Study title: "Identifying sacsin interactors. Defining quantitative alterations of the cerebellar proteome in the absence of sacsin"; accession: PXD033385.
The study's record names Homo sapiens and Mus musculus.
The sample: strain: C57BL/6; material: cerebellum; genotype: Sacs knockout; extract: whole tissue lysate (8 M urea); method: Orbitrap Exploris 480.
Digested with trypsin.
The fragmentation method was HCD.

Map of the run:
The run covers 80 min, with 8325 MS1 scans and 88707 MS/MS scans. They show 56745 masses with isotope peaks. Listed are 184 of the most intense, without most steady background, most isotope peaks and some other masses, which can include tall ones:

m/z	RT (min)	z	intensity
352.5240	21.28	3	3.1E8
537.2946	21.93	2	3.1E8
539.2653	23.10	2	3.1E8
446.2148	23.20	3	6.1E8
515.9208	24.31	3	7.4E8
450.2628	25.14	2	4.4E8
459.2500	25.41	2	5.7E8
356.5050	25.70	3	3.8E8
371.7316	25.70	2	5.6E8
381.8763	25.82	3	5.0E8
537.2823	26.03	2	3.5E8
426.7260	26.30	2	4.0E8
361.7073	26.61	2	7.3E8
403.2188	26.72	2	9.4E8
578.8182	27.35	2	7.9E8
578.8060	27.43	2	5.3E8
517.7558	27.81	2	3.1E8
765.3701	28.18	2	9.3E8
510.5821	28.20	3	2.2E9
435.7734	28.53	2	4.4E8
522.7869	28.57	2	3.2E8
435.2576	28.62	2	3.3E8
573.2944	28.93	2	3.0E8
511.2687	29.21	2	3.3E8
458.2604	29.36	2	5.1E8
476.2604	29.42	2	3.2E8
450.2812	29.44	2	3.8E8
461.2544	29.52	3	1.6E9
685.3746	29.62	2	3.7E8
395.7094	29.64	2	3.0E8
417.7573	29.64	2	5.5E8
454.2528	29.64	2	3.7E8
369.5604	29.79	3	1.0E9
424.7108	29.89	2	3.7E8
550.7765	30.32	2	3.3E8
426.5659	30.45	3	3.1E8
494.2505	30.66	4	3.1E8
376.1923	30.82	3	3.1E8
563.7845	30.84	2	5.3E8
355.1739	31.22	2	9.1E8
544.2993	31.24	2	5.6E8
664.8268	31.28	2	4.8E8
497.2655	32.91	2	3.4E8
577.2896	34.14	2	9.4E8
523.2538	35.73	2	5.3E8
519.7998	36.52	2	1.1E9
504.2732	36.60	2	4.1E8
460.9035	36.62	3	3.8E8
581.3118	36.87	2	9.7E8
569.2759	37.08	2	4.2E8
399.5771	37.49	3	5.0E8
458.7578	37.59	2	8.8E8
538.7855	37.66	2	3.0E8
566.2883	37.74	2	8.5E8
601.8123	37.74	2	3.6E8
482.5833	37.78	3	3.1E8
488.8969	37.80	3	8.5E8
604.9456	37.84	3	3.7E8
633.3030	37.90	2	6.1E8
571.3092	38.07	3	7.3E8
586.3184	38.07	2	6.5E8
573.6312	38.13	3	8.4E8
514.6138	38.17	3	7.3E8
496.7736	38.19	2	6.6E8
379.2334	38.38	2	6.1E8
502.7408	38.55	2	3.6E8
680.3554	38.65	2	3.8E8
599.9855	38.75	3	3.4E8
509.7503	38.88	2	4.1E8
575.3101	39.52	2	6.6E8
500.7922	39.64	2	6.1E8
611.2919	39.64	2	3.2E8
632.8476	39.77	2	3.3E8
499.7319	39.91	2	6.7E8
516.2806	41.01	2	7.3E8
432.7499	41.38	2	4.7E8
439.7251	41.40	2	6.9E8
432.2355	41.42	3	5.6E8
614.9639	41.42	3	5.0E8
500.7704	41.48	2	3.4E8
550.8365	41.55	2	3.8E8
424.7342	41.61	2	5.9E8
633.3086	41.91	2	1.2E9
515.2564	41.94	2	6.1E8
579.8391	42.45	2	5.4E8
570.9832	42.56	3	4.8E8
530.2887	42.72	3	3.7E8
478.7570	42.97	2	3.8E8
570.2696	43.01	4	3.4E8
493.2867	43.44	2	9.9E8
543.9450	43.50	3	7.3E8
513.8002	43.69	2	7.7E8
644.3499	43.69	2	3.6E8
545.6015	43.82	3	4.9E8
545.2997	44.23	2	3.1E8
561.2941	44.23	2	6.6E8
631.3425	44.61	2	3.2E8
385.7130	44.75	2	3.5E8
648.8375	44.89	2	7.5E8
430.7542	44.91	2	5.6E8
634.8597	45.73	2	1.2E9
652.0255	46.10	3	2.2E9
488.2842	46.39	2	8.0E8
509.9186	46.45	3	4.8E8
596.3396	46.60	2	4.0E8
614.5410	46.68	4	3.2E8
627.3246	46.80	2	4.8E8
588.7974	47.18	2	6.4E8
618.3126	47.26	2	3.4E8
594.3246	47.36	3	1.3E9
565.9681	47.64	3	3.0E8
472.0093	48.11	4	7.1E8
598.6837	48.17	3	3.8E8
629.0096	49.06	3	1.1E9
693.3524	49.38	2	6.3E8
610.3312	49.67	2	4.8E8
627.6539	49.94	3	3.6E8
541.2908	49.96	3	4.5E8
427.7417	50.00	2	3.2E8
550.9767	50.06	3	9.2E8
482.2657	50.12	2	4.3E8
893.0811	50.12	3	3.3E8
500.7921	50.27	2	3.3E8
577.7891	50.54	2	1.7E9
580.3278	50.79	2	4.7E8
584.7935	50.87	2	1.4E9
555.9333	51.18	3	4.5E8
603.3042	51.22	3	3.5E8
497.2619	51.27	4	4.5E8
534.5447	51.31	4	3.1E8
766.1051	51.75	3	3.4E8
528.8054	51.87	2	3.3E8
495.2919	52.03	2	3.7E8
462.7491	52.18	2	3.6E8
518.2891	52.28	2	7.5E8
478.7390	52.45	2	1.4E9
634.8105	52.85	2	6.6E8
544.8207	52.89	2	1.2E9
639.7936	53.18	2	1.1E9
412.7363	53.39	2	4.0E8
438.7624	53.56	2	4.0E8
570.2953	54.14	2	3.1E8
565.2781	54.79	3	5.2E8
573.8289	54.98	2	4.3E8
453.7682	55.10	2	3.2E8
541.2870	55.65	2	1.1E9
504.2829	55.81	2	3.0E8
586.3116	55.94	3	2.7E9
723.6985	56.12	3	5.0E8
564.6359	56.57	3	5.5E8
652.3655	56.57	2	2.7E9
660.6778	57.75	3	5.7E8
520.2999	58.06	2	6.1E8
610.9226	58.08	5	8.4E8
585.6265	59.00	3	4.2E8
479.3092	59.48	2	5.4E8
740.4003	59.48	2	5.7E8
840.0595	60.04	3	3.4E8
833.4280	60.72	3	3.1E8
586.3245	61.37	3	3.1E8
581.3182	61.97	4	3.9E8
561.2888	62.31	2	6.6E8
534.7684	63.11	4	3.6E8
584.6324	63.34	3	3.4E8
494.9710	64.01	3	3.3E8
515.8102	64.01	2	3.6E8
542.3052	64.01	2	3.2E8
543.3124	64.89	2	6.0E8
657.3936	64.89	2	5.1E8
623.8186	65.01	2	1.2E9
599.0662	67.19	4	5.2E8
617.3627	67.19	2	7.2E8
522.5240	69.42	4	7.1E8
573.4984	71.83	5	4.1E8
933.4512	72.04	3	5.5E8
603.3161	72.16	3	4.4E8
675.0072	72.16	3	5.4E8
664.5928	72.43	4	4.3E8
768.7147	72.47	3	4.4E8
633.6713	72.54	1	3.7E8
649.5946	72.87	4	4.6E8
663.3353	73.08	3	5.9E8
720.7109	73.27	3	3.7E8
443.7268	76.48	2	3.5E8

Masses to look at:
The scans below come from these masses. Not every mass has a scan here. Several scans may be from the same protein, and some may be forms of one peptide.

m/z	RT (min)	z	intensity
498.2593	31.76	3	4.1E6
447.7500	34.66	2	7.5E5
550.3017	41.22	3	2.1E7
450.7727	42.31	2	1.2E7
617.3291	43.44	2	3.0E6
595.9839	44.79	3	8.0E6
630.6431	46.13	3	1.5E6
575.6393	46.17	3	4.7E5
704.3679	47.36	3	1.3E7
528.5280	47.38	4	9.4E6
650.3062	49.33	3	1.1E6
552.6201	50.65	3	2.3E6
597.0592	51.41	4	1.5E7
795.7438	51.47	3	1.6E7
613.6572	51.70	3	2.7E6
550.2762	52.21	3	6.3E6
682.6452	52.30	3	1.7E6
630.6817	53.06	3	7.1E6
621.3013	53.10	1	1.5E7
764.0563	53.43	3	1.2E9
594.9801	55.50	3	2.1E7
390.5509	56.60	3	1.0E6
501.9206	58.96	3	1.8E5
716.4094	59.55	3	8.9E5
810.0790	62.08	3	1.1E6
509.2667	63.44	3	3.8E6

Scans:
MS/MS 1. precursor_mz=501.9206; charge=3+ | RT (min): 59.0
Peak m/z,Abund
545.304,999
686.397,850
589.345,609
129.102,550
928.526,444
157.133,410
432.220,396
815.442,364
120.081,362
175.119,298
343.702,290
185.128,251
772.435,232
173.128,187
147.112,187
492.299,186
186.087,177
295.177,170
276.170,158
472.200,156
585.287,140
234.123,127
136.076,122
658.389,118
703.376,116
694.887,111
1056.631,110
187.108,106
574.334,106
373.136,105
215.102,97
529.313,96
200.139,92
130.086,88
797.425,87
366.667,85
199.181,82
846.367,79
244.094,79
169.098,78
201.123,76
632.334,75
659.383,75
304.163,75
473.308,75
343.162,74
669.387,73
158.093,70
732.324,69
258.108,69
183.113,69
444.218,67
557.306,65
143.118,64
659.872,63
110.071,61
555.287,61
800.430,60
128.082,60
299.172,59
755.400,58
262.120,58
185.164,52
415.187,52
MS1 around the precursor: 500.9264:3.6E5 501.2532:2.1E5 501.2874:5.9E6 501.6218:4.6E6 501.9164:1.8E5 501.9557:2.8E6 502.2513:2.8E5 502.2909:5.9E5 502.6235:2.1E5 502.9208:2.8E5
Interpretation: VDQEIM(+15.99)NIIQER (near certain)
From: NADH dehydrogenase [ubiquinone] 1 beta subcomplex subunit 10 (Ndufb10, Q9DCS9)
Peak labels: 158.093 = y(1)-NH3, 175.119 = y(1), 187.108 = a(2), 215.102 = b(2), 304.163 = y(2), 343.162 = b(3), 373.136 = internal DQE, 432.220 = y(3), 472.200 = b(4), 545.304 = y(4), 585.287 = b(5), 658.389 = y(5), 732.324 = b(6), 755.400 = y(6)-NH3, 772.435 = y(6), 846.367 = b(7)
Further peaks fit a co-eluting peptide: IANFKIEPPGLFR/3 at m/z 501.29, with 185.128 = b(2), 299.172 = b(3), 574.334 = b(5), 589.345 = y(5), 686.397 = y(6), 815.442 = y(7), 928.526 = y(8)

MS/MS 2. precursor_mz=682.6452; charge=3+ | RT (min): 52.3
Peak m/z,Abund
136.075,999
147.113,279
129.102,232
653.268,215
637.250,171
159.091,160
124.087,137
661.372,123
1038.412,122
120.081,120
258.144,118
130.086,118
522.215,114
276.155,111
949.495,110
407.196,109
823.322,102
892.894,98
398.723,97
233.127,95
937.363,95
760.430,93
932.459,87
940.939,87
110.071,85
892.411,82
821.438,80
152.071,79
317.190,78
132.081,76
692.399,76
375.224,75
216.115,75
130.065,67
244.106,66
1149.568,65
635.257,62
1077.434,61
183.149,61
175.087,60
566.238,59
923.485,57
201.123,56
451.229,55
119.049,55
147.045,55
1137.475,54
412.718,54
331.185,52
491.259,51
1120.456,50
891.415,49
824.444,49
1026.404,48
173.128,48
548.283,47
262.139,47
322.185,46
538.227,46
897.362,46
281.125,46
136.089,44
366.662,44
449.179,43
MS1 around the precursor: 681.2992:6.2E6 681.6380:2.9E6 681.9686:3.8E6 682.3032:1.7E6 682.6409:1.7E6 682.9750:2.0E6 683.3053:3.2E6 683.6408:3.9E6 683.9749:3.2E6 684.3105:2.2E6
Interpretation: DRYMSPM(+15.99)EAQEFGILDK (near certain)
From: ATP-dependent Clp protease proteolytic subunit, mitochondrial (Clpp, O88696)
Peak labels: 120.081 = imm(F), 129.102 = y(1)-H2O, 130.086 = y(1)-NH3, 136.075 = imm(Y), 147.113 = y(1), 262.139 = y(2), 366.662 = b(6)-H2O²⁺, 375.224 = y(3), 407.196 = a(3), 449.179 = b(7)²⁺, 566.238 = b(4), 635.257 = b(5)-H2O, 653.268 = b(5), 692.399 = y(6), 821.438 = y(7), 892.894 = b(15)²⁺, 897.362 = b(7), 932.459 = y(8)-NH3, 949.495 = y(8), 1026.404 = b(8), 1149.568 = y(10)

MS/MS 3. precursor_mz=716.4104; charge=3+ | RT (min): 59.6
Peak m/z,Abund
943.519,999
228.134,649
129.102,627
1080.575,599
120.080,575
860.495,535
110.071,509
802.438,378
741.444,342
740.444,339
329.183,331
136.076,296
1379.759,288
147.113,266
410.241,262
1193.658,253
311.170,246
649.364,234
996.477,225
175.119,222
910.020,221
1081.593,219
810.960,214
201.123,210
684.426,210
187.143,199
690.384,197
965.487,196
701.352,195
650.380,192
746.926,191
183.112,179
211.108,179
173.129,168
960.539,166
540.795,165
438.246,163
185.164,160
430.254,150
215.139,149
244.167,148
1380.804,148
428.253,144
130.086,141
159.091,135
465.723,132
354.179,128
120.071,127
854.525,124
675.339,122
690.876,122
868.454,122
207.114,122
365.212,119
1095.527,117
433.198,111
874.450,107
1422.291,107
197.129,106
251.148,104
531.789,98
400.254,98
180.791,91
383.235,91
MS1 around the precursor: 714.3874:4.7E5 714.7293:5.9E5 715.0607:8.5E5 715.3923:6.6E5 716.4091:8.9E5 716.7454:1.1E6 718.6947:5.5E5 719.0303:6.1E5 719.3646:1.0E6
Interpretation: LNTVVQISVIHPVEQTLTR (near certain)
From: Type II inositol 3,4-bisphosphate 4-phosphatase (Inpp4b, Q6P1Y8)
Peak labels: 110.071 = imm(H), 173.129 = internal TV-CO, 175.119 = y(1), 183.112 = internal TV-H2O, 187.143 = internal TL-CO, 197.129 = internal PV, 201.123 = internal TV, 211.108 = b(2)-NH3, 215.139 = internal TL, 228.134 = b(2), 251.148 = internal IH, 311.170 = b(3)-H2O, 329.183 = b(3), 400.254 = a(4), 410.241 = b(4)-H2O, 428.253 = b(4), 531.789 = y(9)-H2O²⁺, 540.795 = y(9)²⁺, 690.384 = y(12)²⁺, 746.926 = y(13)²⁺, 802.438 = y(14)-NH3²⁺, 810.960 = y(14)²⁺, 860.495 = y(15)²⁺, 910.020 = y(16)²⁺, 943.519 = y(8), 960.539 = y(17)²⁺, 1080.575 = y(9), 1193.658 = y(10), 1379.759 = y(12)

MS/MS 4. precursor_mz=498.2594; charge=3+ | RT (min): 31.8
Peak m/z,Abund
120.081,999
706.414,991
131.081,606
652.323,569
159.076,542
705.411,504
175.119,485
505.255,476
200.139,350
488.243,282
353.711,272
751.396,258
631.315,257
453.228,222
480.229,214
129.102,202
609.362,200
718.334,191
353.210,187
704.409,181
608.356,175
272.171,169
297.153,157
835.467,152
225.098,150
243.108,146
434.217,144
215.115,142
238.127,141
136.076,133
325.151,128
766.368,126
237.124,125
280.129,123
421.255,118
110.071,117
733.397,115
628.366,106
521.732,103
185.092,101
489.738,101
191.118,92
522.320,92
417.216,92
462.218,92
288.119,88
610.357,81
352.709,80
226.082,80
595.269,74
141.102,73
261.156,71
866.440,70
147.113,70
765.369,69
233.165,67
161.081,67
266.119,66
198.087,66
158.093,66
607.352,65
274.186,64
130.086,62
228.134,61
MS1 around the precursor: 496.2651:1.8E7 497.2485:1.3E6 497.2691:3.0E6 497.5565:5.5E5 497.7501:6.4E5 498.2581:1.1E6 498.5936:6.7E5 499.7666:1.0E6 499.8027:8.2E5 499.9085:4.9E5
Interpretation: KGVLETFSGTET(-18.01)NK (long shot); else KGVLETFSGT(-18.01)ETNK (long shot); else KGVLETFSGTE(-18.01)TNK (long shot)
Positional isomers that this scan does not fully resolve.
From: GTP:AMP phosphotransferase AK3, mitochondrial (Ak3, Q9WTP7), if the peptide is right
Peak labels (best match): 120.081 = imm(F), 129.102 = y(1)-H2O, 130.086 = y(1)-NH3, 131.081 = y(2)²⁺, 147.113 = y(1), 237.124 = y(4)²⁺, 261.156 = y(2), 288.119 = internal GTE, 610.357 = b(6)-H2O, 628.366 = b(6), 631.315 = y(6), 718.334 = y(7)

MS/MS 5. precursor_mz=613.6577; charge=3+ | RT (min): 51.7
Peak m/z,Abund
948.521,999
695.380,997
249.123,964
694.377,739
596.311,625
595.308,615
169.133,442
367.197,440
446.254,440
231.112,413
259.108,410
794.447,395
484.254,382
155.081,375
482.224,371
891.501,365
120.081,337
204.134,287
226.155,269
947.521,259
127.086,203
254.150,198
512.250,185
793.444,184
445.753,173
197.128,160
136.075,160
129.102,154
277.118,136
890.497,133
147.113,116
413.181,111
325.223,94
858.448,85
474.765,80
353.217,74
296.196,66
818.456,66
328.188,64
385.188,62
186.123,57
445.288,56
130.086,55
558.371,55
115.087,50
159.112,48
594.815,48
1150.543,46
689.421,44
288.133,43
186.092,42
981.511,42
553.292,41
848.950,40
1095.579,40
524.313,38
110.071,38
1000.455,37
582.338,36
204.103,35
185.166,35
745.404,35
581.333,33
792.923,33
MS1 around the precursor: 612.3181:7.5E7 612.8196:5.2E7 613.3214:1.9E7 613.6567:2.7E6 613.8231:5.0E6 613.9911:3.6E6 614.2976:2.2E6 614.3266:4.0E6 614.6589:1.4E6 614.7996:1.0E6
Interpretation: AAISRDPFYEMLAARK (very likely)
From: Cytohesin-1 (Cyth1, Q9QX11)
Peak labels: 115.087 = a(2), 120.081 = imm(F), 129.102 = y(1)-H2O, 130.086 = y(1)-NH3, 136.075 = imm(Y), 147.113 = y(1), 445.288 = y(4), 558.371 = y(5), 596.311 = b(6)-H2O, 818.456 = y(7), 848.950 = y(14)²⁺, 858.448 = b(8), 981.511 = y(8), 1150.543 = b(10)

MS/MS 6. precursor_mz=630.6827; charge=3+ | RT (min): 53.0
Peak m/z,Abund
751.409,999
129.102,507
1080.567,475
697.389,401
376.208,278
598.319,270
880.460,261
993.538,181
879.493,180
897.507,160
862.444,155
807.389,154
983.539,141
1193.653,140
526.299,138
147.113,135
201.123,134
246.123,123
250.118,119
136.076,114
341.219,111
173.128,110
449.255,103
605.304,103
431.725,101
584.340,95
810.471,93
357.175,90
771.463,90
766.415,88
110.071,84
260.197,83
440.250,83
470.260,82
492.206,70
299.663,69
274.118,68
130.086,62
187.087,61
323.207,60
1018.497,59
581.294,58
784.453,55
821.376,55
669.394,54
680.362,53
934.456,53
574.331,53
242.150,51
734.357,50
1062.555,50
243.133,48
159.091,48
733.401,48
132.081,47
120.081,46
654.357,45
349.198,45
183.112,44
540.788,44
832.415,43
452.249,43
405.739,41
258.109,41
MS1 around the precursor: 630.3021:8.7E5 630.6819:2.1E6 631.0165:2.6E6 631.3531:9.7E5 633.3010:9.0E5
Interpretation: (+42.01)-AKVEQVLSLEPQHELK (near certain)
From: Vesicle-associated membrane protein-associated protein B (Vapb, Q9QY76)
Peak labels: 110.071 = imm(H), 129.102 = y(1)-H2O, 130.086 = y(1)-NH3, 147.113 = y(1), 173.128 = internal LS-CO, 183.112 = internal LS-H2O, 201.123 = internal LS, 242.150 = b(2), 243.133 = internal LE, 258.109 = internal EQ, 260.197 = y(2), 299.663 = b(5)²⁺, 323.207 = b(3)-H2O, 341.219 = b(3), 349.198 = b(6)²⁺, 357.175 = internal VEQ, 376.208 = y(6)²⁺, 405.739 = b(7)²⁺, 431.725 = y(7)-H2O²⁺, 440.250 = b(8)-H2O²⁺, 449.255 = b(8)²⁺, 452.249 = b(4)-H2O, 470.260 = b(4), 526.299 = y(4), 540.788 = y(9)²⁺, 581.294 = b(5)-NH3, 598.319 = b(5), 605.304 = internal PQHEL, 654.357 = y(5), 669.394 = a(6), 680.362 = b(6)-NH3, 697.389 = b(6), 733.401 = y(6)-H2O, 751.409 = y(6), 766.415 = y(13)-H2O²⁺, 810.471 = b(7), 862.444 = y(7)-H2O, 879.493 = b(8)-H2O, 897.507 = b(8), 993.538 = y(8), 1062.555 = y(9)-H2O, 1080.567 = y(9), 1193.653 = y(10)

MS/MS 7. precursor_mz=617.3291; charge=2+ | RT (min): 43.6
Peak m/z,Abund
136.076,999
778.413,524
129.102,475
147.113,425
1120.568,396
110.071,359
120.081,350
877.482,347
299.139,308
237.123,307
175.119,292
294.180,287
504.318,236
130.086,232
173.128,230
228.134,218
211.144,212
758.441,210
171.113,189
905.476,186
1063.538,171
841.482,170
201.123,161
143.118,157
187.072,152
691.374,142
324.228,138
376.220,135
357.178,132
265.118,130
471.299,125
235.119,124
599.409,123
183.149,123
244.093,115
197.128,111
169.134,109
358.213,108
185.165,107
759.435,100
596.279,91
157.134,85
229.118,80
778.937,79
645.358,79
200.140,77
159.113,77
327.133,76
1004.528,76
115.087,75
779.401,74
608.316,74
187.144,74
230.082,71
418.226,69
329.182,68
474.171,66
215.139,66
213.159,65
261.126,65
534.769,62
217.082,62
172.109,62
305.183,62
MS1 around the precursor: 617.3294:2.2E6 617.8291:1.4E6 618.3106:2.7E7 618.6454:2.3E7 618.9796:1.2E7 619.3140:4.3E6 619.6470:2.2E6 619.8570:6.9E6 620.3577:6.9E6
Interpretation: none found

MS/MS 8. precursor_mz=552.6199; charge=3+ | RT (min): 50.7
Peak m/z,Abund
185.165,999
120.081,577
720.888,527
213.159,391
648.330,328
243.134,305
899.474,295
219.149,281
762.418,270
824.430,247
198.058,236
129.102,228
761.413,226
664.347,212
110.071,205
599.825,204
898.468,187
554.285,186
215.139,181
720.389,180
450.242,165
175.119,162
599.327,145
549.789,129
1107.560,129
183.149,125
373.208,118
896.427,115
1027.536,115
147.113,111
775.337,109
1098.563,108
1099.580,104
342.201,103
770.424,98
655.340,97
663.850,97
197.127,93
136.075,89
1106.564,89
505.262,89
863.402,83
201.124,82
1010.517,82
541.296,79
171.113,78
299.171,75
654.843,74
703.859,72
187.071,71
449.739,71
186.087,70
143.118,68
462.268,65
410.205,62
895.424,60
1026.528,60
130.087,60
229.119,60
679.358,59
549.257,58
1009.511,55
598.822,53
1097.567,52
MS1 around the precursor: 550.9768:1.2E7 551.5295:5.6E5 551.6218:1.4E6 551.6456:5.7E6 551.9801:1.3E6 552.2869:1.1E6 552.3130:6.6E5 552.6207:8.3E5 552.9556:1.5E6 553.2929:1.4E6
Interpretation: EIGQLIVQSAEDPEK (very likely)
From: DENN domain-containing protein 10 (Dennd10, Q9D8N2)
Peak labels: 129.102 = y(1)-H2O, 130.087 = y(1)-NH3, 147.113 = y(1), 215.139 = a(2), 243.134 = b(2), 373.208 = y(3), 410.205 = b(4)-H2O, 541.296 = b(5)

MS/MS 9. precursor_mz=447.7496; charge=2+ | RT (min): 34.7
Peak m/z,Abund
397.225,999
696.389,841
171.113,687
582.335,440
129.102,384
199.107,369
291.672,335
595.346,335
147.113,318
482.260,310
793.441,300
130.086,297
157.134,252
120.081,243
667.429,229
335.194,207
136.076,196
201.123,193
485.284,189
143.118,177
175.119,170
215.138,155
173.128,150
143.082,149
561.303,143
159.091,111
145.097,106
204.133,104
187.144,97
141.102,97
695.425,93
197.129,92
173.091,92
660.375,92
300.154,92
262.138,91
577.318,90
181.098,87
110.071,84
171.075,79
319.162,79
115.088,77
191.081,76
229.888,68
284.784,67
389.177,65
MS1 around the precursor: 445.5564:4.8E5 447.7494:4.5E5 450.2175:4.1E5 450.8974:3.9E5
Interpretation: TPTLFSTK (near certain)
From: Threonine--tRNA ligase, mitochondrial (Tars2, Q3UQ84)
Peak labels: 120.081 = imm(F), 129.102 = y(1)-H2O, 130.086 = y(1)-NH3, 147.113 = y(1), 171.113 = a(2), 181.098 = b(2)-H2O, 187.144 = internal TL-CO, 197.129 = internal TL-H2O, 199.107 = b(2), 215.138 = internal TL, 300.154 = b(3), 335.194 = y(3), 397.225 = y(7)²⁺, 482.260 = y(4), 595.346 = y(5), 696.389 = y(6), 793.441 = y(7)

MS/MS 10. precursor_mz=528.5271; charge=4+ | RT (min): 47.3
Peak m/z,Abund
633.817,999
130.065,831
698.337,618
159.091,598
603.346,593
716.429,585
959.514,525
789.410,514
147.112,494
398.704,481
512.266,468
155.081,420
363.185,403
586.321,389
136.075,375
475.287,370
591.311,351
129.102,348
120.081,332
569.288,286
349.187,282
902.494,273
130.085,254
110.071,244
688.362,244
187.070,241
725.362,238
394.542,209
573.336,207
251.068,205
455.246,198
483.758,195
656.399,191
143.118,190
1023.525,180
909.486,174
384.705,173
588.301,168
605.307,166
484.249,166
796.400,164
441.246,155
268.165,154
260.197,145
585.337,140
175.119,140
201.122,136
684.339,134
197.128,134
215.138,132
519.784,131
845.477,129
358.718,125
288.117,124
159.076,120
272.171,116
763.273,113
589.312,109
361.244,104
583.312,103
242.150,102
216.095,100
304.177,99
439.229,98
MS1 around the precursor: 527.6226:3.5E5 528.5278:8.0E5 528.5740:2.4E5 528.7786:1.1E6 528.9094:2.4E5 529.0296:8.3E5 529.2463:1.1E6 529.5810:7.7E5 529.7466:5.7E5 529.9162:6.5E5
Interpretation: FRHFHALGGWGELQNTIK (near certain)
From: Leukotriene A-4 hydrolase (Lta4h, P24527)
Peak labels: 110.071 = imm(H), 120.081 = imm(F), 129.102 = y(1)-H2O, 130.085 = y(1)-NH3, 147.112 = y(1), 159.076 = internal GE-CO, 159.091 = imm(W), 187.070 = internal GE, 197.128 = internal TI-H2O, 215.138 = internal TI, 242.150 = internal LQ, 260.197 = y(2), 304.177 = b(2), 358.718 = y(6)²⁺, 361.244 = y(3), 363.185 = b(5)²⁺, 398.704 = b(6)²⁺, 455.246 = b(7)²⁺, 475.287 = y(4), 483.758 = b(8)²⁺, 512.266 = b(9)²⁺, 585.337 = y(5)-H2O, 586.321 = y(5)-NH3, 588.301 = b(4), 603.346 = y(5), 605.307 = b(10)²⁺, 633.817 = b(11)²⁺, 698.337 = b(12)²⁺, 716.429 = y(6), 725.362 = b(5), 796.400 = b(6), 845.477 = y(7), 902.494 = y(8), 909.486 = b(7), 1023.525 = b(9)

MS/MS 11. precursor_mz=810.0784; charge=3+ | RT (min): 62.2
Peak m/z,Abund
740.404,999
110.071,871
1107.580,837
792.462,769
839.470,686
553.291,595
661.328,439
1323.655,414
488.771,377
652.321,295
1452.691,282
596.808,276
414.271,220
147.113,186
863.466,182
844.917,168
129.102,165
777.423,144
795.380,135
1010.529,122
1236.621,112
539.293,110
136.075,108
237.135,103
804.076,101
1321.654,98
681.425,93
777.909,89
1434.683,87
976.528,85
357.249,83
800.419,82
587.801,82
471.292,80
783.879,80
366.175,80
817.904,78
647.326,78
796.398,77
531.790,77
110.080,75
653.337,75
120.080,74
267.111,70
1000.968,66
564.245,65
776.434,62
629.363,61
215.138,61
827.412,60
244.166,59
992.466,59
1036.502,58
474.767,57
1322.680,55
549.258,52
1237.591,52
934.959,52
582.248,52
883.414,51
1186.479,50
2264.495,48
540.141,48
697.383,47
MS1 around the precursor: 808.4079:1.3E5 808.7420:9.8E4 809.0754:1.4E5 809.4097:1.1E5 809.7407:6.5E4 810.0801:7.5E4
Interpretation: (+43.01)-IRGAALDVHESEPFSFSQGPLK (long shot)
From: C-terminal-binding protein 1 (Ctbp1, O88712), if the peptide is right
Peak labels: 110.071 = imm(H), 120.080 = imm(F), 129.102 = a(1), 147.113 = y(1), 237.135 = internal VH, 267.111 = internal HE, 357.249 = y(3), 366.175 = internal VHE, 414.271 = y(4), 488.771 = b(9)²⁺, 553.291 = b(10)²⁺, 587.801 = b(11)-H2O²⁺, 596.808 = b(11)²⁺, 629.363 = y(6), 652.321 = b(12)-H2O²⁺, 653.337 = y(12)-H2O²⁺, 661.328 = b(12)²⁺, 740.404 = b(7), 776.434 = y(7), 795.380 = y(14)²⁺, 804.076 = precursor-H2O³⁺, 817.904 = b(15)-H2O²⁺, 839.470 = b(8), 844.917 = y(15)²⁺, 863.466 = y(8), 934.959 = b(17)-H2O²⁺, 976.528 = b(9), 1010.529 = y(9), 1036.502 = b(19)²⁺, 1107.580 = y(10), 1236.621 = y(11), 1321.654 = b(12), 1323.655 = y(12), 1434.683 = y(13)-H2O, 1452.691 = y(13)

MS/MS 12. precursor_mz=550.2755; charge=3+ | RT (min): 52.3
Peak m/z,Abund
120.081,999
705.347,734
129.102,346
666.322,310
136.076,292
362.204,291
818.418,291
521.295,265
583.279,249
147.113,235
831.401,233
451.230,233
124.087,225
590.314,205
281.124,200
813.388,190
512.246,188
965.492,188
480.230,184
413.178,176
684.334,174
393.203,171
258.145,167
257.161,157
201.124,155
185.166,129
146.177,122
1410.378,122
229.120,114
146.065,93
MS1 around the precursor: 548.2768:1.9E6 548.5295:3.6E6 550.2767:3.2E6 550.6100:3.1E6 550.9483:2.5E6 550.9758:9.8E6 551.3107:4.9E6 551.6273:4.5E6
Interpretation: STSHVATFLDDLSQK (near certain)
From: Neurolysin, mitochondrial (Nln, Q91YP2)
Peak labels: 120.081 = imm(F), 129.102 = y(1)-H2O, 147.113 = y(1), 201.124 = internal LS, 257.161 = y(2)-H2O, 258.145 = y(2)-NH3, 362.204 = y(3), 413.178 = b(4), 512.246 = b(5), 583.279 = b(6), 590.314 = y(5), 666.322 = b(7)-H2O, 684.334 = b(7), 705.347 = y(6), 813.388 = b(8)-H2O, 818.418 = y(7), 831.401 = b(8), 965.492 = y(8)

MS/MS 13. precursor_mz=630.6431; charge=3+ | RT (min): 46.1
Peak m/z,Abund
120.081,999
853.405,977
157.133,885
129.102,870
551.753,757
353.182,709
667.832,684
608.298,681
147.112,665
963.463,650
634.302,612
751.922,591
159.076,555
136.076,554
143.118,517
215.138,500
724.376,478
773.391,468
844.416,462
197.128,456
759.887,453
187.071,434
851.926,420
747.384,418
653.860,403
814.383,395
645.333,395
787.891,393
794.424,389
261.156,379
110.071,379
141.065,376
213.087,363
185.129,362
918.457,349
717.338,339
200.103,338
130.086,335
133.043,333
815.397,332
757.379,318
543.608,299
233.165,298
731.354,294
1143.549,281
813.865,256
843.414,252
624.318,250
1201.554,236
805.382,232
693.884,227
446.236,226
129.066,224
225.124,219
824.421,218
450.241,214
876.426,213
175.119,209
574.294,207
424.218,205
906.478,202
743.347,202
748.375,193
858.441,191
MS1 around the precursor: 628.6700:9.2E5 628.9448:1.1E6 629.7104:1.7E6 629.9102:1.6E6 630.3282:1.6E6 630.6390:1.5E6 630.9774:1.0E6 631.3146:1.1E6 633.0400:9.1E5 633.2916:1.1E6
Interpretation: ALC(+57.02)TRDPLSEITEQEK (very likely)
From: Phosphatidylinositol 4,5-bisphosphate 3-kinase catalytic subunit alpha isoform (Pik3ca, P42337)
Peak labels: 129.102 = y(1)-H2O, 130.086 = y(1)-NH3, 133.043 = imm(C(cam)), 147.112 = y(1), 157.133 = a(2), 185.129 = b(2), 634.302 = y(5), 717.338 = b(6), 747.384 = y(6), 773.391 = y(13)²⁺, 814.383 = b(7), 844.416 = y(14)-H2O²⁺, 853.405 = y(14)²⁺, 876.426 = y(7), 963.463 = y(8), 1143.549 = b(10)

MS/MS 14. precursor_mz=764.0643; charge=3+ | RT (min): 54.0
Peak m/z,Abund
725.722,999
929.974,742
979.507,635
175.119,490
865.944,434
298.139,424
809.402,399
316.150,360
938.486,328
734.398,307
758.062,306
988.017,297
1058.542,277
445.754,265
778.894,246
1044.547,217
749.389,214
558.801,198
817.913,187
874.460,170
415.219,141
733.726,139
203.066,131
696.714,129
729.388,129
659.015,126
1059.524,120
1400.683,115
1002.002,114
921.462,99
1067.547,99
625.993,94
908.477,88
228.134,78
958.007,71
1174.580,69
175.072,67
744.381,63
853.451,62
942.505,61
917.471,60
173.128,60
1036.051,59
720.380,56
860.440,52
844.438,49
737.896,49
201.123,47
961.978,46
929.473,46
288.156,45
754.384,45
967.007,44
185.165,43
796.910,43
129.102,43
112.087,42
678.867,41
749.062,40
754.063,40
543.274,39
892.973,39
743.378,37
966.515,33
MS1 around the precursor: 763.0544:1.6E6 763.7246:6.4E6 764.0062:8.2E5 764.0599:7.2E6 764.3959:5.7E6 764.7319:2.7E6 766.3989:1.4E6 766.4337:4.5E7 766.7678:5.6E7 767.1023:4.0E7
Interpretation: DSIVQLC(+57.02)TTRPERPMAFLR (near certain)
From: cAMP-dependent protein kinase type I-alpha regulatory subunit (Prkar1a, Q9DBC7)
Peak labels: 112.087 = imm(R-NH3), 173.128 = internal SI-CO, 175.072 = a(2), 175.119 = y(1), 201.123 = internal SI, 203.066 = b(2), 228.134 = internal VQ, 288.156 = a(3), 298.139 = b(3)-H2O, 316.150 = b(3), 415.219 = b(4), 445.754 = y(7)²⁺, 543.274 = b(5), 558.801 = y(9)²⁺, 659.015 = y(16)³⁺, 678.867 = y(11)-NH3²⁺, 696.714 = y(17)³⁺, 725.722 = y(18)³⁺, 729.388 = y(12)-NH3²⁺, 734.398 = y(6), 737.896 = y(12)²⁺, 758.062 = precursor-H2O³⁺, 778.894 = b(13)²⁺, 809.402 = y(13)-NH3²⁺, 817.913 = y(13)²⁺, 865.944 = y(14)-NH3²⁺, 874.460 = y(14)²⁺, 929.473 = y(15)-H2O²⁺, 929.974 = y(15)-NH3²⁺, 938.486 = y(15)²⁺, 979.507 = y(16)-NH3²⁺, 988.017 = y(16)²⁺, 1002.002 = b(17)²⁺, 1036.051 = y(17)-NH3²⁺, 1044.547 = y(17)²⁺, 1058.542 = b(18)²⁺, 1174.580 = b(10), 1400.683 = b(12)

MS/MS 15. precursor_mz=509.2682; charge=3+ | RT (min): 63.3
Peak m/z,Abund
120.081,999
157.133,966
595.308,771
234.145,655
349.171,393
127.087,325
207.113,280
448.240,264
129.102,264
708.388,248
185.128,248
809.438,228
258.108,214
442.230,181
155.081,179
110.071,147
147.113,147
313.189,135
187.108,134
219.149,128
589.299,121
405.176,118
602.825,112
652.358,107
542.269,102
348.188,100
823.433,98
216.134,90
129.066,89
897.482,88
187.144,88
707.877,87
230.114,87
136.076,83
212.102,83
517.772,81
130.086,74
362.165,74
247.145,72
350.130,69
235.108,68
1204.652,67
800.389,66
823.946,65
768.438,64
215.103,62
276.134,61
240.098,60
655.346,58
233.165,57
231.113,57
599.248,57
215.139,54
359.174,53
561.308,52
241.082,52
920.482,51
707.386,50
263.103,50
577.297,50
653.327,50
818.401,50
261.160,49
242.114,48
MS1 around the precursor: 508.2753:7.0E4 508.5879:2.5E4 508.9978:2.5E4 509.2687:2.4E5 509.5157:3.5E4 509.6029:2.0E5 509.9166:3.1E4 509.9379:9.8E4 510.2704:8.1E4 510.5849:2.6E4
Interpretation: AIQEFQTLFVDSK (near certain)
From: Acyl-coenzyme A thioesterase THEM4 (Them4, Q3UUI3)
Peak labels: 120.081 = imm(F), 129.102 = y(1)-H2O, 130.086 = y(1)-NH3, 147.113 = y(1), 157.133 = a(2), 185.128 = b(2), 187.108 = internal VD-CO, 187.144 = internal TL-CO, 212.102 = internal QT-H2O, 215.103 = internal VD, 215.139 = internal TL, 216.134 = y(2)-H2O, 219.149 = internal FV-CO, 230.114 = internal QT, 233.165 = internal LF-CO, 234.145 = y(2), 240.098 = internal QE-H2O, 247.145 = internal FV, 258.108 = internal QE, 261.160 = internal LF, 276.134 = internal FQ, 313.189 = b(3), 349.171 = y(3), 405.176 = internal QEF, 442.230 = b(4), 448.240 = y(4), 577.297 = y(5)-H2O, 589.299 = b(5), 595.308 = y(5), 708.388 = y(6), 800.389 = b(7)-H2O, 809.438 = y(7), 818.401 = b(7)

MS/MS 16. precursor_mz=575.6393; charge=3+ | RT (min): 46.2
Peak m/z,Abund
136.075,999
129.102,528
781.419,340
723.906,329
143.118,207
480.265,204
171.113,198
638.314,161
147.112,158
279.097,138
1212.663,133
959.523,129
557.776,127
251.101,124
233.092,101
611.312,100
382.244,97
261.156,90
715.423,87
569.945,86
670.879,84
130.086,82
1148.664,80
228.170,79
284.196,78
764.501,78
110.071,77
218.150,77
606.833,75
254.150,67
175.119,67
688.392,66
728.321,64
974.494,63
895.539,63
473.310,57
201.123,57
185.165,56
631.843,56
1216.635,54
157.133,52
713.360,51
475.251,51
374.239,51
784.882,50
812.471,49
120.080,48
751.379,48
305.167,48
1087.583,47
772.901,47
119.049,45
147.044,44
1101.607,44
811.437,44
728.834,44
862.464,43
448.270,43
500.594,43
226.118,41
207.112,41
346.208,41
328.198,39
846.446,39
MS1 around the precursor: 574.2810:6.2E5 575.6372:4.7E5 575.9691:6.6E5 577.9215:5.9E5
Interpretation: YDAIRINQLYEQAK (near certain)
From: Fermitin family homolog 2 (Fermt2, Q8CIB5)
Peak labels: 129.102 = y(1)-H2O, 130.086 = y(1)-NH3, 136.075 = imm(Y), 147.112 = y(1), 201.123 = y(2)-NH3, 218.150 = y(2), 251.101 = a(2), 279.097 = b(2), 328.198 = y(3)-H2O, 346.208 = y(3), 475.251 = y(4), 631.843 = y(10)²⁺, 638.314 = y(5), 688.392 = y(11)²⁺, 723.906 = y(12)²⁺, 772.901 = y(13)-NH3²⁺, 781.419 = y(13)²⁺, 846.446 = b(7), 1087.583 = b(9)

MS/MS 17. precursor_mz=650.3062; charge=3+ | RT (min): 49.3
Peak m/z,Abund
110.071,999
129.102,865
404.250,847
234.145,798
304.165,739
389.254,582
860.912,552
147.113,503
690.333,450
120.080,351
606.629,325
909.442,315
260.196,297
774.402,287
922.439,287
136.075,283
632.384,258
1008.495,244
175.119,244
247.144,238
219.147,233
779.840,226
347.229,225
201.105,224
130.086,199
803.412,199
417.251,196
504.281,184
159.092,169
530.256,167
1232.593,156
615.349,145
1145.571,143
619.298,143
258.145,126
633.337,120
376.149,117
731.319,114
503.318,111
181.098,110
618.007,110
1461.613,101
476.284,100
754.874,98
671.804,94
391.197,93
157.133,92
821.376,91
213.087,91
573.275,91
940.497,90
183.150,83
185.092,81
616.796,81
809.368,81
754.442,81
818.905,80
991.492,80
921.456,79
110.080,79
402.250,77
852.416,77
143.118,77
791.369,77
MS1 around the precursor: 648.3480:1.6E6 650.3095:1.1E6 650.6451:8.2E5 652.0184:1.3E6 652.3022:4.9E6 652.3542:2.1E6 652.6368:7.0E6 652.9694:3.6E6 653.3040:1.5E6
Interpretation: MPPDYISHFQEQTDLK (near certain)
From: Type II inositol 3,4-bisphosphate 4-phosphatase (Inpp4b, Q6P1Y8)
Peak labels: 110.071 = imm(H), 120.080 = imm(F), 129.102 = y(1)-H2O, 130.086 = y(1)-NH3, 136.075 = imm(Y), 147.113 = y(1), 201.105 = a(2), 260.196 = y(2), 376.149 = internal PDY, 573.275 = y(9)²⁺, 606.629 = y(15)³⁺, 616.796 = y(10)²⁺, 754.874 = y(12)²⁺, 852.416 = y(14)-NH3²⁺, 860.912 = y(14)²⁺, 909.442 = y(15)²⁺, 991.492 = y(8)-NH3, 1008.495 = y(8), 1145.571 = y(9), 1232.593 = y(10)

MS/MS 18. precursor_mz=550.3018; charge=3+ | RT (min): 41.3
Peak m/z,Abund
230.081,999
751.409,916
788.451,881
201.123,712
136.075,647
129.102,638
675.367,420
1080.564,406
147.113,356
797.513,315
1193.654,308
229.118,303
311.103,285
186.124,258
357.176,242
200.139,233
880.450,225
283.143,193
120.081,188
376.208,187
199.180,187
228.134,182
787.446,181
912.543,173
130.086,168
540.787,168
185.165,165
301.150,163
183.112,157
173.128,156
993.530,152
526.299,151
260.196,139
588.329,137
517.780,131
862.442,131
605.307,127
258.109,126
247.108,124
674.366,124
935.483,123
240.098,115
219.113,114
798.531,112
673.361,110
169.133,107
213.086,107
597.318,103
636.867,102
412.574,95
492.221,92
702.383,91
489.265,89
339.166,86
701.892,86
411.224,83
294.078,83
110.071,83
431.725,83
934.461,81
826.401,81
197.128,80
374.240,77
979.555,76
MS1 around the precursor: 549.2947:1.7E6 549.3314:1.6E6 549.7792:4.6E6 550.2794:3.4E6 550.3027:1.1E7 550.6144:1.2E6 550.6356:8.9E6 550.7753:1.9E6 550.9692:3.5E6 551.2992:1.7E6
Against scan 6, the neutral mass is about 241.14 Da lighter. The peaks in common include that scan's y(2), y(4), y(6), y(6)²⁺, y(8), y(9), y(9)²⁺ and y(10). Moved by the same mass: scan 6's b(4) to 229.118 (b(2) here), b(5) to 357.176 (b(3) here).
Interpretation: VEQVLSLEPQHELK (near certain)
From: Vesicle-associated membrane protein-associated protein B (Vapb, Q9QY76)
Peak labels: 110.071 = imm(H), 129.102 = y(1)-H2O, 130.086 = y(1)-NH3, 147.113 = y(1), 201.123 = a(2), 229.118 = b(2), 260.196 = y(2), 339.166 = b(3)-H2O, 357.176 = b(3), 376.208 = y(6)²⁺, 431.725 = y(7)-H2O²⁺, 492.221 = internal EPQH, 526.299 = y(4), 540.787 = y(9)²⁺, 588.329 = y(10)-H2O²⁺, 605.307 = internal PQHEL, 701.892 = y(12)-H2O²⁺, 702.383 = y(12)-NH3²⁺, 751.409 = y(6), 862.442 = y(7)-H2O, 880.450 = y(7), 993.530 = y(8), 1080.564 = y(9), 1193.654 = y(10)
Further peaks fit a co-eluting peptide: YM(+15.99)LSVDNLK/2 at m/z 549.78, with 311.103 = b(2), 374.240 = y(3), 489.265 = y(4), 675.367 = y(6), 788.451 = y(7), 935.483 = y(8)

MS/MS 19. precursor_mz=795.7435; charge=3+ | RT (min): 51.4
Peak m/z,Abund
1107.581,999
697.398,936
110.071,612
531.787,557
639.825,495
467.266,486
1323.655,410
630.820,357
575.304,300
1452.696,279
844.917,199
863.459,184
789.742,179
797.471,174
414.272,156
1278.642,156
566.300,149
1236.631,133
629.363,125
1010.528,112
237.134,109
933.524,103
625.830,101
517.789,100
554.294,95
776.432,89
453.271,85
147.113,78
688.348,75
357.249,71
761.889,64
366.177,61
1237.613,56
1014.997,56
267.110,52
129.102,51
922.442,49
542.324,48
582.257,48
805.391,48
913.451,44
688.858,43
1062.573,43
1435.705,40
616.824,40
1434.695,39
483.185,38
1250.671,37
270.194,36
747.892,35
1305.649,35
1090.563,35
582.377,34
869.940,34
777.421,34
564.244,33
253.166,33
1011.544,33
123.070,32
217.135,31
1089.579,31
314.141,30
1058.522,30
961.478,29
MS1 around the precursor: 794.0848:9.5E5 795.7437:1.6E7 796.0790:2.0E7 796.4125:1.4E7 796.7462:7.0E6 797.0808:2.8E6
Interpretation: IRGAALDVHESEPFSFSQGPLK (near certain)
From: C-terminal-binding protein 1 (Ctbp1, O88712)
Peak labels: 110.071 = imm(H), 129.102 = y(1)-H2O, 147.113 = y(1), 237.134 = internal VH, 253.166 = b(2)-NH3, 267.110 = internal HE, 270.194 = b(2), 357.249 = y(3), 366.177 = internal VHE, 414.272 = y(4), 467.266 = b(9)²⁺, 483.185 = internal HESE, 531.787 = b(10)²⁺, 542.324 = y(5), 554.294 = y(10)²⁺, 566.300 = b(11)-H2O²⁺, 575.304 = b(11)²⁺, 582.377 = b(6), 629.363 = y(6), 630.820 = b(12)-H2O²⁺, 639.825 = b(12)²⁺, 688.348 = b(13)²⁺, 697.398 = b(7), 761.889 = b(14)²⁺, 776.432 = y(7), 789.742 = precursor-H2O³⁺, 805.391 = b(15)²⁺, 844.917 = y(15)²⁺, 863.459 = y(8), 869.940 = b(16)-H2O²⁺, 913.451 = b(17)-H2O²⁺, 922.442 = b(17)²⁺, 933.524 = b(9), 1010.528 = y(9), 1014.997 = b(19)²⁺, 1058.522 = y(20)²⁺, 1062.573 = b(10), 1089.579 = y(10)-H2O, 1090.563 = y(10)-NH3, 1107.581 = y(10), 1236.631 = y(11), 1278.642 = b(12), 1305.649 = y(12)-H2O, 1323.655 = y(12), 1434.695 = y(13)-H2O, 1435.705 = y(13)-H2O M+1, 1452.696 = y(13)

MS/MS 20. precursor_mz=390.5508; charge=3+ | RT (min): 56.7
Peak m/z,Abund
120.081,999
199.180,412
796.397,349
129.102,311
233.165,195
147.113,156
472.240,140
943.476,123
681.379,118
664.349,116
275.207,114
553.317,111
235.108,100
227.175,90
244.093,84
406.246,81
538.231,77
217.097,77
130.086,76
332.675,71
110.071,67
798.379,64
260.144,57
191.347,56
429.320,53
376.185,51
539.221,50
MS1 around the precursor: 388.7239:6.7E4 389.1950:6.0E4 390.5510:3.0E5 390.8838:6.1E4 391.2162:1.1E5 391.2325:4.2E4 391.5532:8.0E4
Interpretation: LLFDQFMKK (near certain)
From: Acyl-coenzyme A thioesterase THEM4 (Them4, Q3UUI3)
Peak labels: 120.081 = imm(F), 129.102 = y(1)-H2O, 130.086 = y(1)-NH3, 147.113 = y(1), 199.180 = a(2), 227.175 = b(2), 244.093 = internal DQ, 260.144 = internal MK, 275.207 = y(2), 332.675 = y(5)-NH3²⁺, 376.185 = internal LFD, 406.246 = y(3), 472.240 = y(7)²⁺, 538.231 = internal FDQF, 553.317 = y(4), 664.349 = y(5)-NH3, 681.379 = y(5), 796.397 = y(6), 943.476 = y(7)

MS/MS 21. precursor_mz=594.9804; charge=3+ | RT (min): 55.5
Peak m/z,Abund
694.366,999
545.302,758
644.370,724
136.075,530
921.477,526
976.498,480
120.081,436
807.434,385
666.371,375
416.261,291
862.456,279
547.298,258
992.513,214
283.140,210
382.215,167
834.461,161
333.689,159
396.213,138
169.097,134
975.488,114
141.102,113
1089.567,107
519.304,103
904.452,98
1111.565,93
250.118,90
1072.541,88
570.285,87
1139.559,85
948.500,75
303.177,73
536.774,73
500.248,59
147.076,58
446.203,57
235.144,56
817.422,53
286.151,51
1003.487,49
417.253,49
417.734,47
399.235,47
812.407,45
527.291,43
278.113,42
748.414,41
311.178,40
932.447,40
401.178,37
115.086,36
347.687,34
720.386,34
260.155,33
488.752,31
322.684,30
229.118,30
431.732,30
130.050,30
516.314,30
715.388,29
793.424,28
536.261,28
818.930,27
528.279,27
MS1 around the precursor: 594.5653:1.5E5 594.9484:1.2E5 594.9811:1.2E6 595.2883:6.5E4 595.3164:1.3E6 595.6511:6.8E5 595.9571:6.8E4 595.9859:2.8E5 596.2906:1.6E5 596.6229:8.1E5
Interpretation: GRYGLFPANYVELRQ (near certain)
From: Src substrate cortactin (Cttn, Q60598)
Peak labels: 120.081 = imm(F), 130.050 = y(1)-NH3, 136.075 = imm(Y), 141.102 = internal PA-CO, 147.076 = y(1), 169.097 = internal PA, 229.118 = internal VE, 250.118 = internal NY-CO, 278.113 = internal NY, 283.140 = internal PAN, 286.151 = y(2)-NH3, 303.177 = y(2), 347.687 = b(6)²⁺, 396.213 = b(7)²⁺, 399.235 = y(3)-NH3, 416.261 = y(3), 431.732 = b(8)²⁺, 446.203 = internal PANY, 488.752 = b(9)²⁺, 519.304 = a(5), 527.291 = y(4)-H2O, 528.279 = y(4)-NH3, 536.774 = y(9)-NH3²⁺, 545.302 = y(4), 547.298 = b(5), 570.285 = b(10)²⁺, 644.370 = y(5), 666.371 = a(6), 694.366 = b(6), 807.434 = y(6), 818.930 = b(14)²⁺, 834.461 = a(8), 862.456 = b(8), 904.452 = y(7)-NH3, 921.477 = y(7), 948.500 = a(9), 975.488 = y(8)-NH3, 976.498 = b(9), 992.513 = y(8), 1072.541 = y(9)-NH3, 1089.567 = y(9), 1111.565 = a(10), 1139.559 = b(10)

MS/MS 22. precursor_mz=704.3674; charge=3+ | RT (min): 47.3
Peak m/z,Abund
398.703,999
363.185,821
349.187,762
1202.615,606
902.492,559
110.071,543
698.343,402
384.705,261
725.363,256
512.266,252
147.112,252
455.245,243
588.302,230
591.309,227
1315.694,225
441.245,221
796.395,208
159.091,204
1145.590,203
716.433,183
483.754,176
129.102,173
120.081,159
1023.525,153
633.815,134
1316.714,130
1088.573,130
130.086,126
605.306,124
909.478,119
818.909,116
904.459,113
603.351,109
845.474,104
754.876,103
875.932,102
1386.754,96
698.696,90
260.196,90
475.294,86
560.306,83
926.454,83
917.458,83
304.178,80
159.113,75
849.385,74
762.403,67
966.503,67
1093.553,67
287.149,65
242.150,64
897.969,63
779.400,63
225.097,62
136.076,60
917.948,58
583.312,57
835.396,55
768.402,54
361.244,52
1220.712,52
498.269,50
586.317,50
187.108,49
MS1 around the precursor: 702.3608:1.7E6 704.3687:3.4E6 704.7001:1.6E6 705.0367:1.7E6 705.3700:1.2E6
Same neutral mass as scan 10, in a different charge state and at about the same time. Recurring here: that scan's y(1), y(2), y(3), y(4), y(5), y(6), y(7) and y(8).
Interpretation: FRHFHALGGWGELQNTIK (near certain)
From: Leukotriene A-4 hydrolase (Lta4h, P24527)
Peak labels: 110.071 = imm(H), 120.081 = imm(F), 129.102 = y(1)-H2O, 130.086 = y(1)-NH3, 147.112 = y(1), 159.091 = imm(W), 242.150 = internal LQ, 260.196 = y(2), 287.149 = b(2)-NH3, 304.178 = b(2), 361.244 = y(3), 363.185 = b(5)²⁺, 398.703 = b(6)²⁺, 455.245 = b(7)²⁺, 475.294 = y(4), 483.754 = b(8)²⁺, 512.266 = b(9)²⁺, 560.306 = a(4), 586.317 = y(5)-NH3, 588.302 = b(4), 603.351 = y(5), 605.306 = b(10)²⁺, 633.815 = b(11)²⁺, 698.343 = b(12)²⁺, 698.696 = precursor-NH3³⁺, 716.433 = y(6), 725.363 = b(5), 754.876 = b(13)²⁺, 762.403 = y(14)²⁺, 768.402 = a(6), 796.395 = b(6), 818.909 = b(14)²⁺, 845.474 = y(7), 875.932 = b(15)²⁺, 902.492 = y(8), 904.459 = y(16)²⁺, 909.478 = b(7), 917.458 = b(16)-H2O²⁺, 917.948 = b(16)-NH3²⁺, 926.454 = b(16)²⁺, 966.503 = b(8), 1023.525 = b(9), 1088.573 = y(9), 1145.590 = y(10), 1202.615 = y(11), 1315.694 = y(12), 1386.754 = y(13)

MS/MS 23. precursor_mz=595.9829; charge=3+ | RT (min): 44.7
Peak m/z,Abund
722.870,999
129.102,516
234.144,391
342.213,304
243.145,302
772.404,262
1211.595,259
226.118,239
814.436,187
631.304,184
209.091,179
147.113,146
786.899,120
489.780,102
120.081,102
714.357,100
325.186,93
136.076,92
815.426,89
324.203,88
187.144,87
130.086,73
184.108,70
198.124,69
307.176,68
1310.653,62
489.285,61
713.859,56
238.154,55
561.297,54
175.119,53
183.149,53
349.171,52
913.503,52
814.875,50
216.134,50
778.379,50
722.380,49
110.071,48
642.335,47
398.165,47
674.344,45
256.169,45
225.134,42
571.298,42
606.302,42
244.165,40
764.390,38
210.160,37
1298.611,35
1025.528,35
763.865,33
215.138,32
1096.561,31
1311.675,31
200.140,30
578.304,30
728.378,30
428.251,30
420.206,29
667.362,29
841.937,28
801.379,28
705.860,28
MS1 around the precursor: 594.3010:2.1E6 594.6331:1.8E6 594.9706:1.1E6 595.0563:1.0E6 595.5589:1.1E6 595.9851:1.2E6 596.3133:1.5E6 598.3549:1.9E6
Interpretation: NKVPWNRLFPNADSK (near certain)
From: Mitogen-activated protein kinase 1 (Mapk1, P63085)
Peak labels: 120.081 = imm(F), 129.102 = y(1)-H2O, 130.086 = y(1)-NH3, 147.113 = y(1), 216.134 = y(2)-H2O, 225.134 = b(2)-H2O, 226.118 = b(2)-NH3, 234.144 = y(2), 243.145 = b(2), 324.203 = b(3)-H2O, 325.186 = b(3)-NH3, 342.213 = b(3), 349.171 = y(3), 398.165 = internal PNAD, 420.206 = y(4), 631.304 = y(6), 667.362 = internal PWNRL, 674.344 = y(11)²⁺, 713.859 = y(12)-H2O²⁺, 714.357 = y(12)-NH3²⁺, 722.870 = y(12)²⁺, 772.404 = y(13)²⁺, 778.379 = y(7), 814.436 = internal PWNRLF

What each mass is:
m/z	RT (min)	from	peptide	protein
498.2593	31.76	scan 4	KGVLETFSGTET(-18.01)NK (only a guess)	Ak3, if the peptide is right
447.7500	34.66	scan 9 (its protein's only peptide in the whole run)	TPTLFSTK	Tars2 (rests on one peptide)
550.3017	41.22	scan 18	VEQVLSLEPQHELK	Vapb
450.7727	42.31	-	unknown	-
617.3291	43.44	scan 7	unknown	-
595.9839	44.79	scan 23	NKVPWNRLFPNADSK	Mapk1
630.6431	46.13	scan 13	ALC(+57.02)TRDPLSEITEQEK	Pik3ca
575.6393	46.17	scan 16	YDAIRINQLYEQAK	Fermt2
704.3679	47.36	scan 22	FRHFHALGGWGELQNTIK	Lta4h
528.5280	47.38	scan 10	FRHFHALGGWGELQNTIK	Lta4h
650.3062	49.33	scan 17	MPPDYISHFQEQTDLK	Inpp4b
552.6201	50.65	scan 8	EIGQLIVQSAEDPEK	Dennd10
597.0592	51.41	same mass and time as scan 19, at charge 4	IRGAALDVHESEPFSFSQGPLK	Ctbp1
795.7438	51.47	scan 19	IRGAALDVHESEPFSFSQGPLK	Ctbp1
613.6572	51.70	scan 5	AAISRDPFYEMLAARK	Cyth1
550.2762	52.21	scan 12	STSHVATFLDDLSQK	Nln
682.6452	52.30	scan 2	DRYMSPM(+15.99)EAQEFGILDK	Clpp
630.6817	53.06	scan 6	(+42.01)-AKVEQVLSLEPQHELK	Vapb
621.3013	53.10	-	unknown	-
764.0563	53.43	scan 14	DSIVQLC(+57.02)TTRPERPMAFLR	Prkar1a
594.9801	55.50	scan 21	GRYGLFPANYVELRQ	Cttn
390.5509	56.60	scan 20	LLFDQFMKK	Them4
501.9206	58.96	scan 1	VDQEIM(+15.99)NIIQER	Ndufb10
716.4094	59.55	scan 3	LNTVVQISVIHPVEQTLTR	Inpp4b
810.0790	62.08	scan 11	(+43.01)-IRGAALDVHESEPFSFSQGPLK (only a guess)	Ctbp1, if the peptide is right
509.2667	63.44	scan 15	AIQEFQTLFVDSK	Them4

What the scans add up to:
- Scans 3 and 17: 2 peptides of Type II inositol 3,4-bisphosphate 4-phosphatase (Inpp4b, Q6P1Y8). These scans cover residues 59-77 and 774-789 of its 924 residues.
- Scans 6 and 18: 2 peptides of Vesicle-associated membrane protein-associated protein B (Vapb, Q9QY76). These scans cover residues 2-17 of its 243 residues.
- Scans 15 and 20: 2 peptides of Acyl-coenzyme A thioesterase THEM4 (Them4, Q3UUI3). These scans cover residues 50-58 and 77-89 of its 230 residues.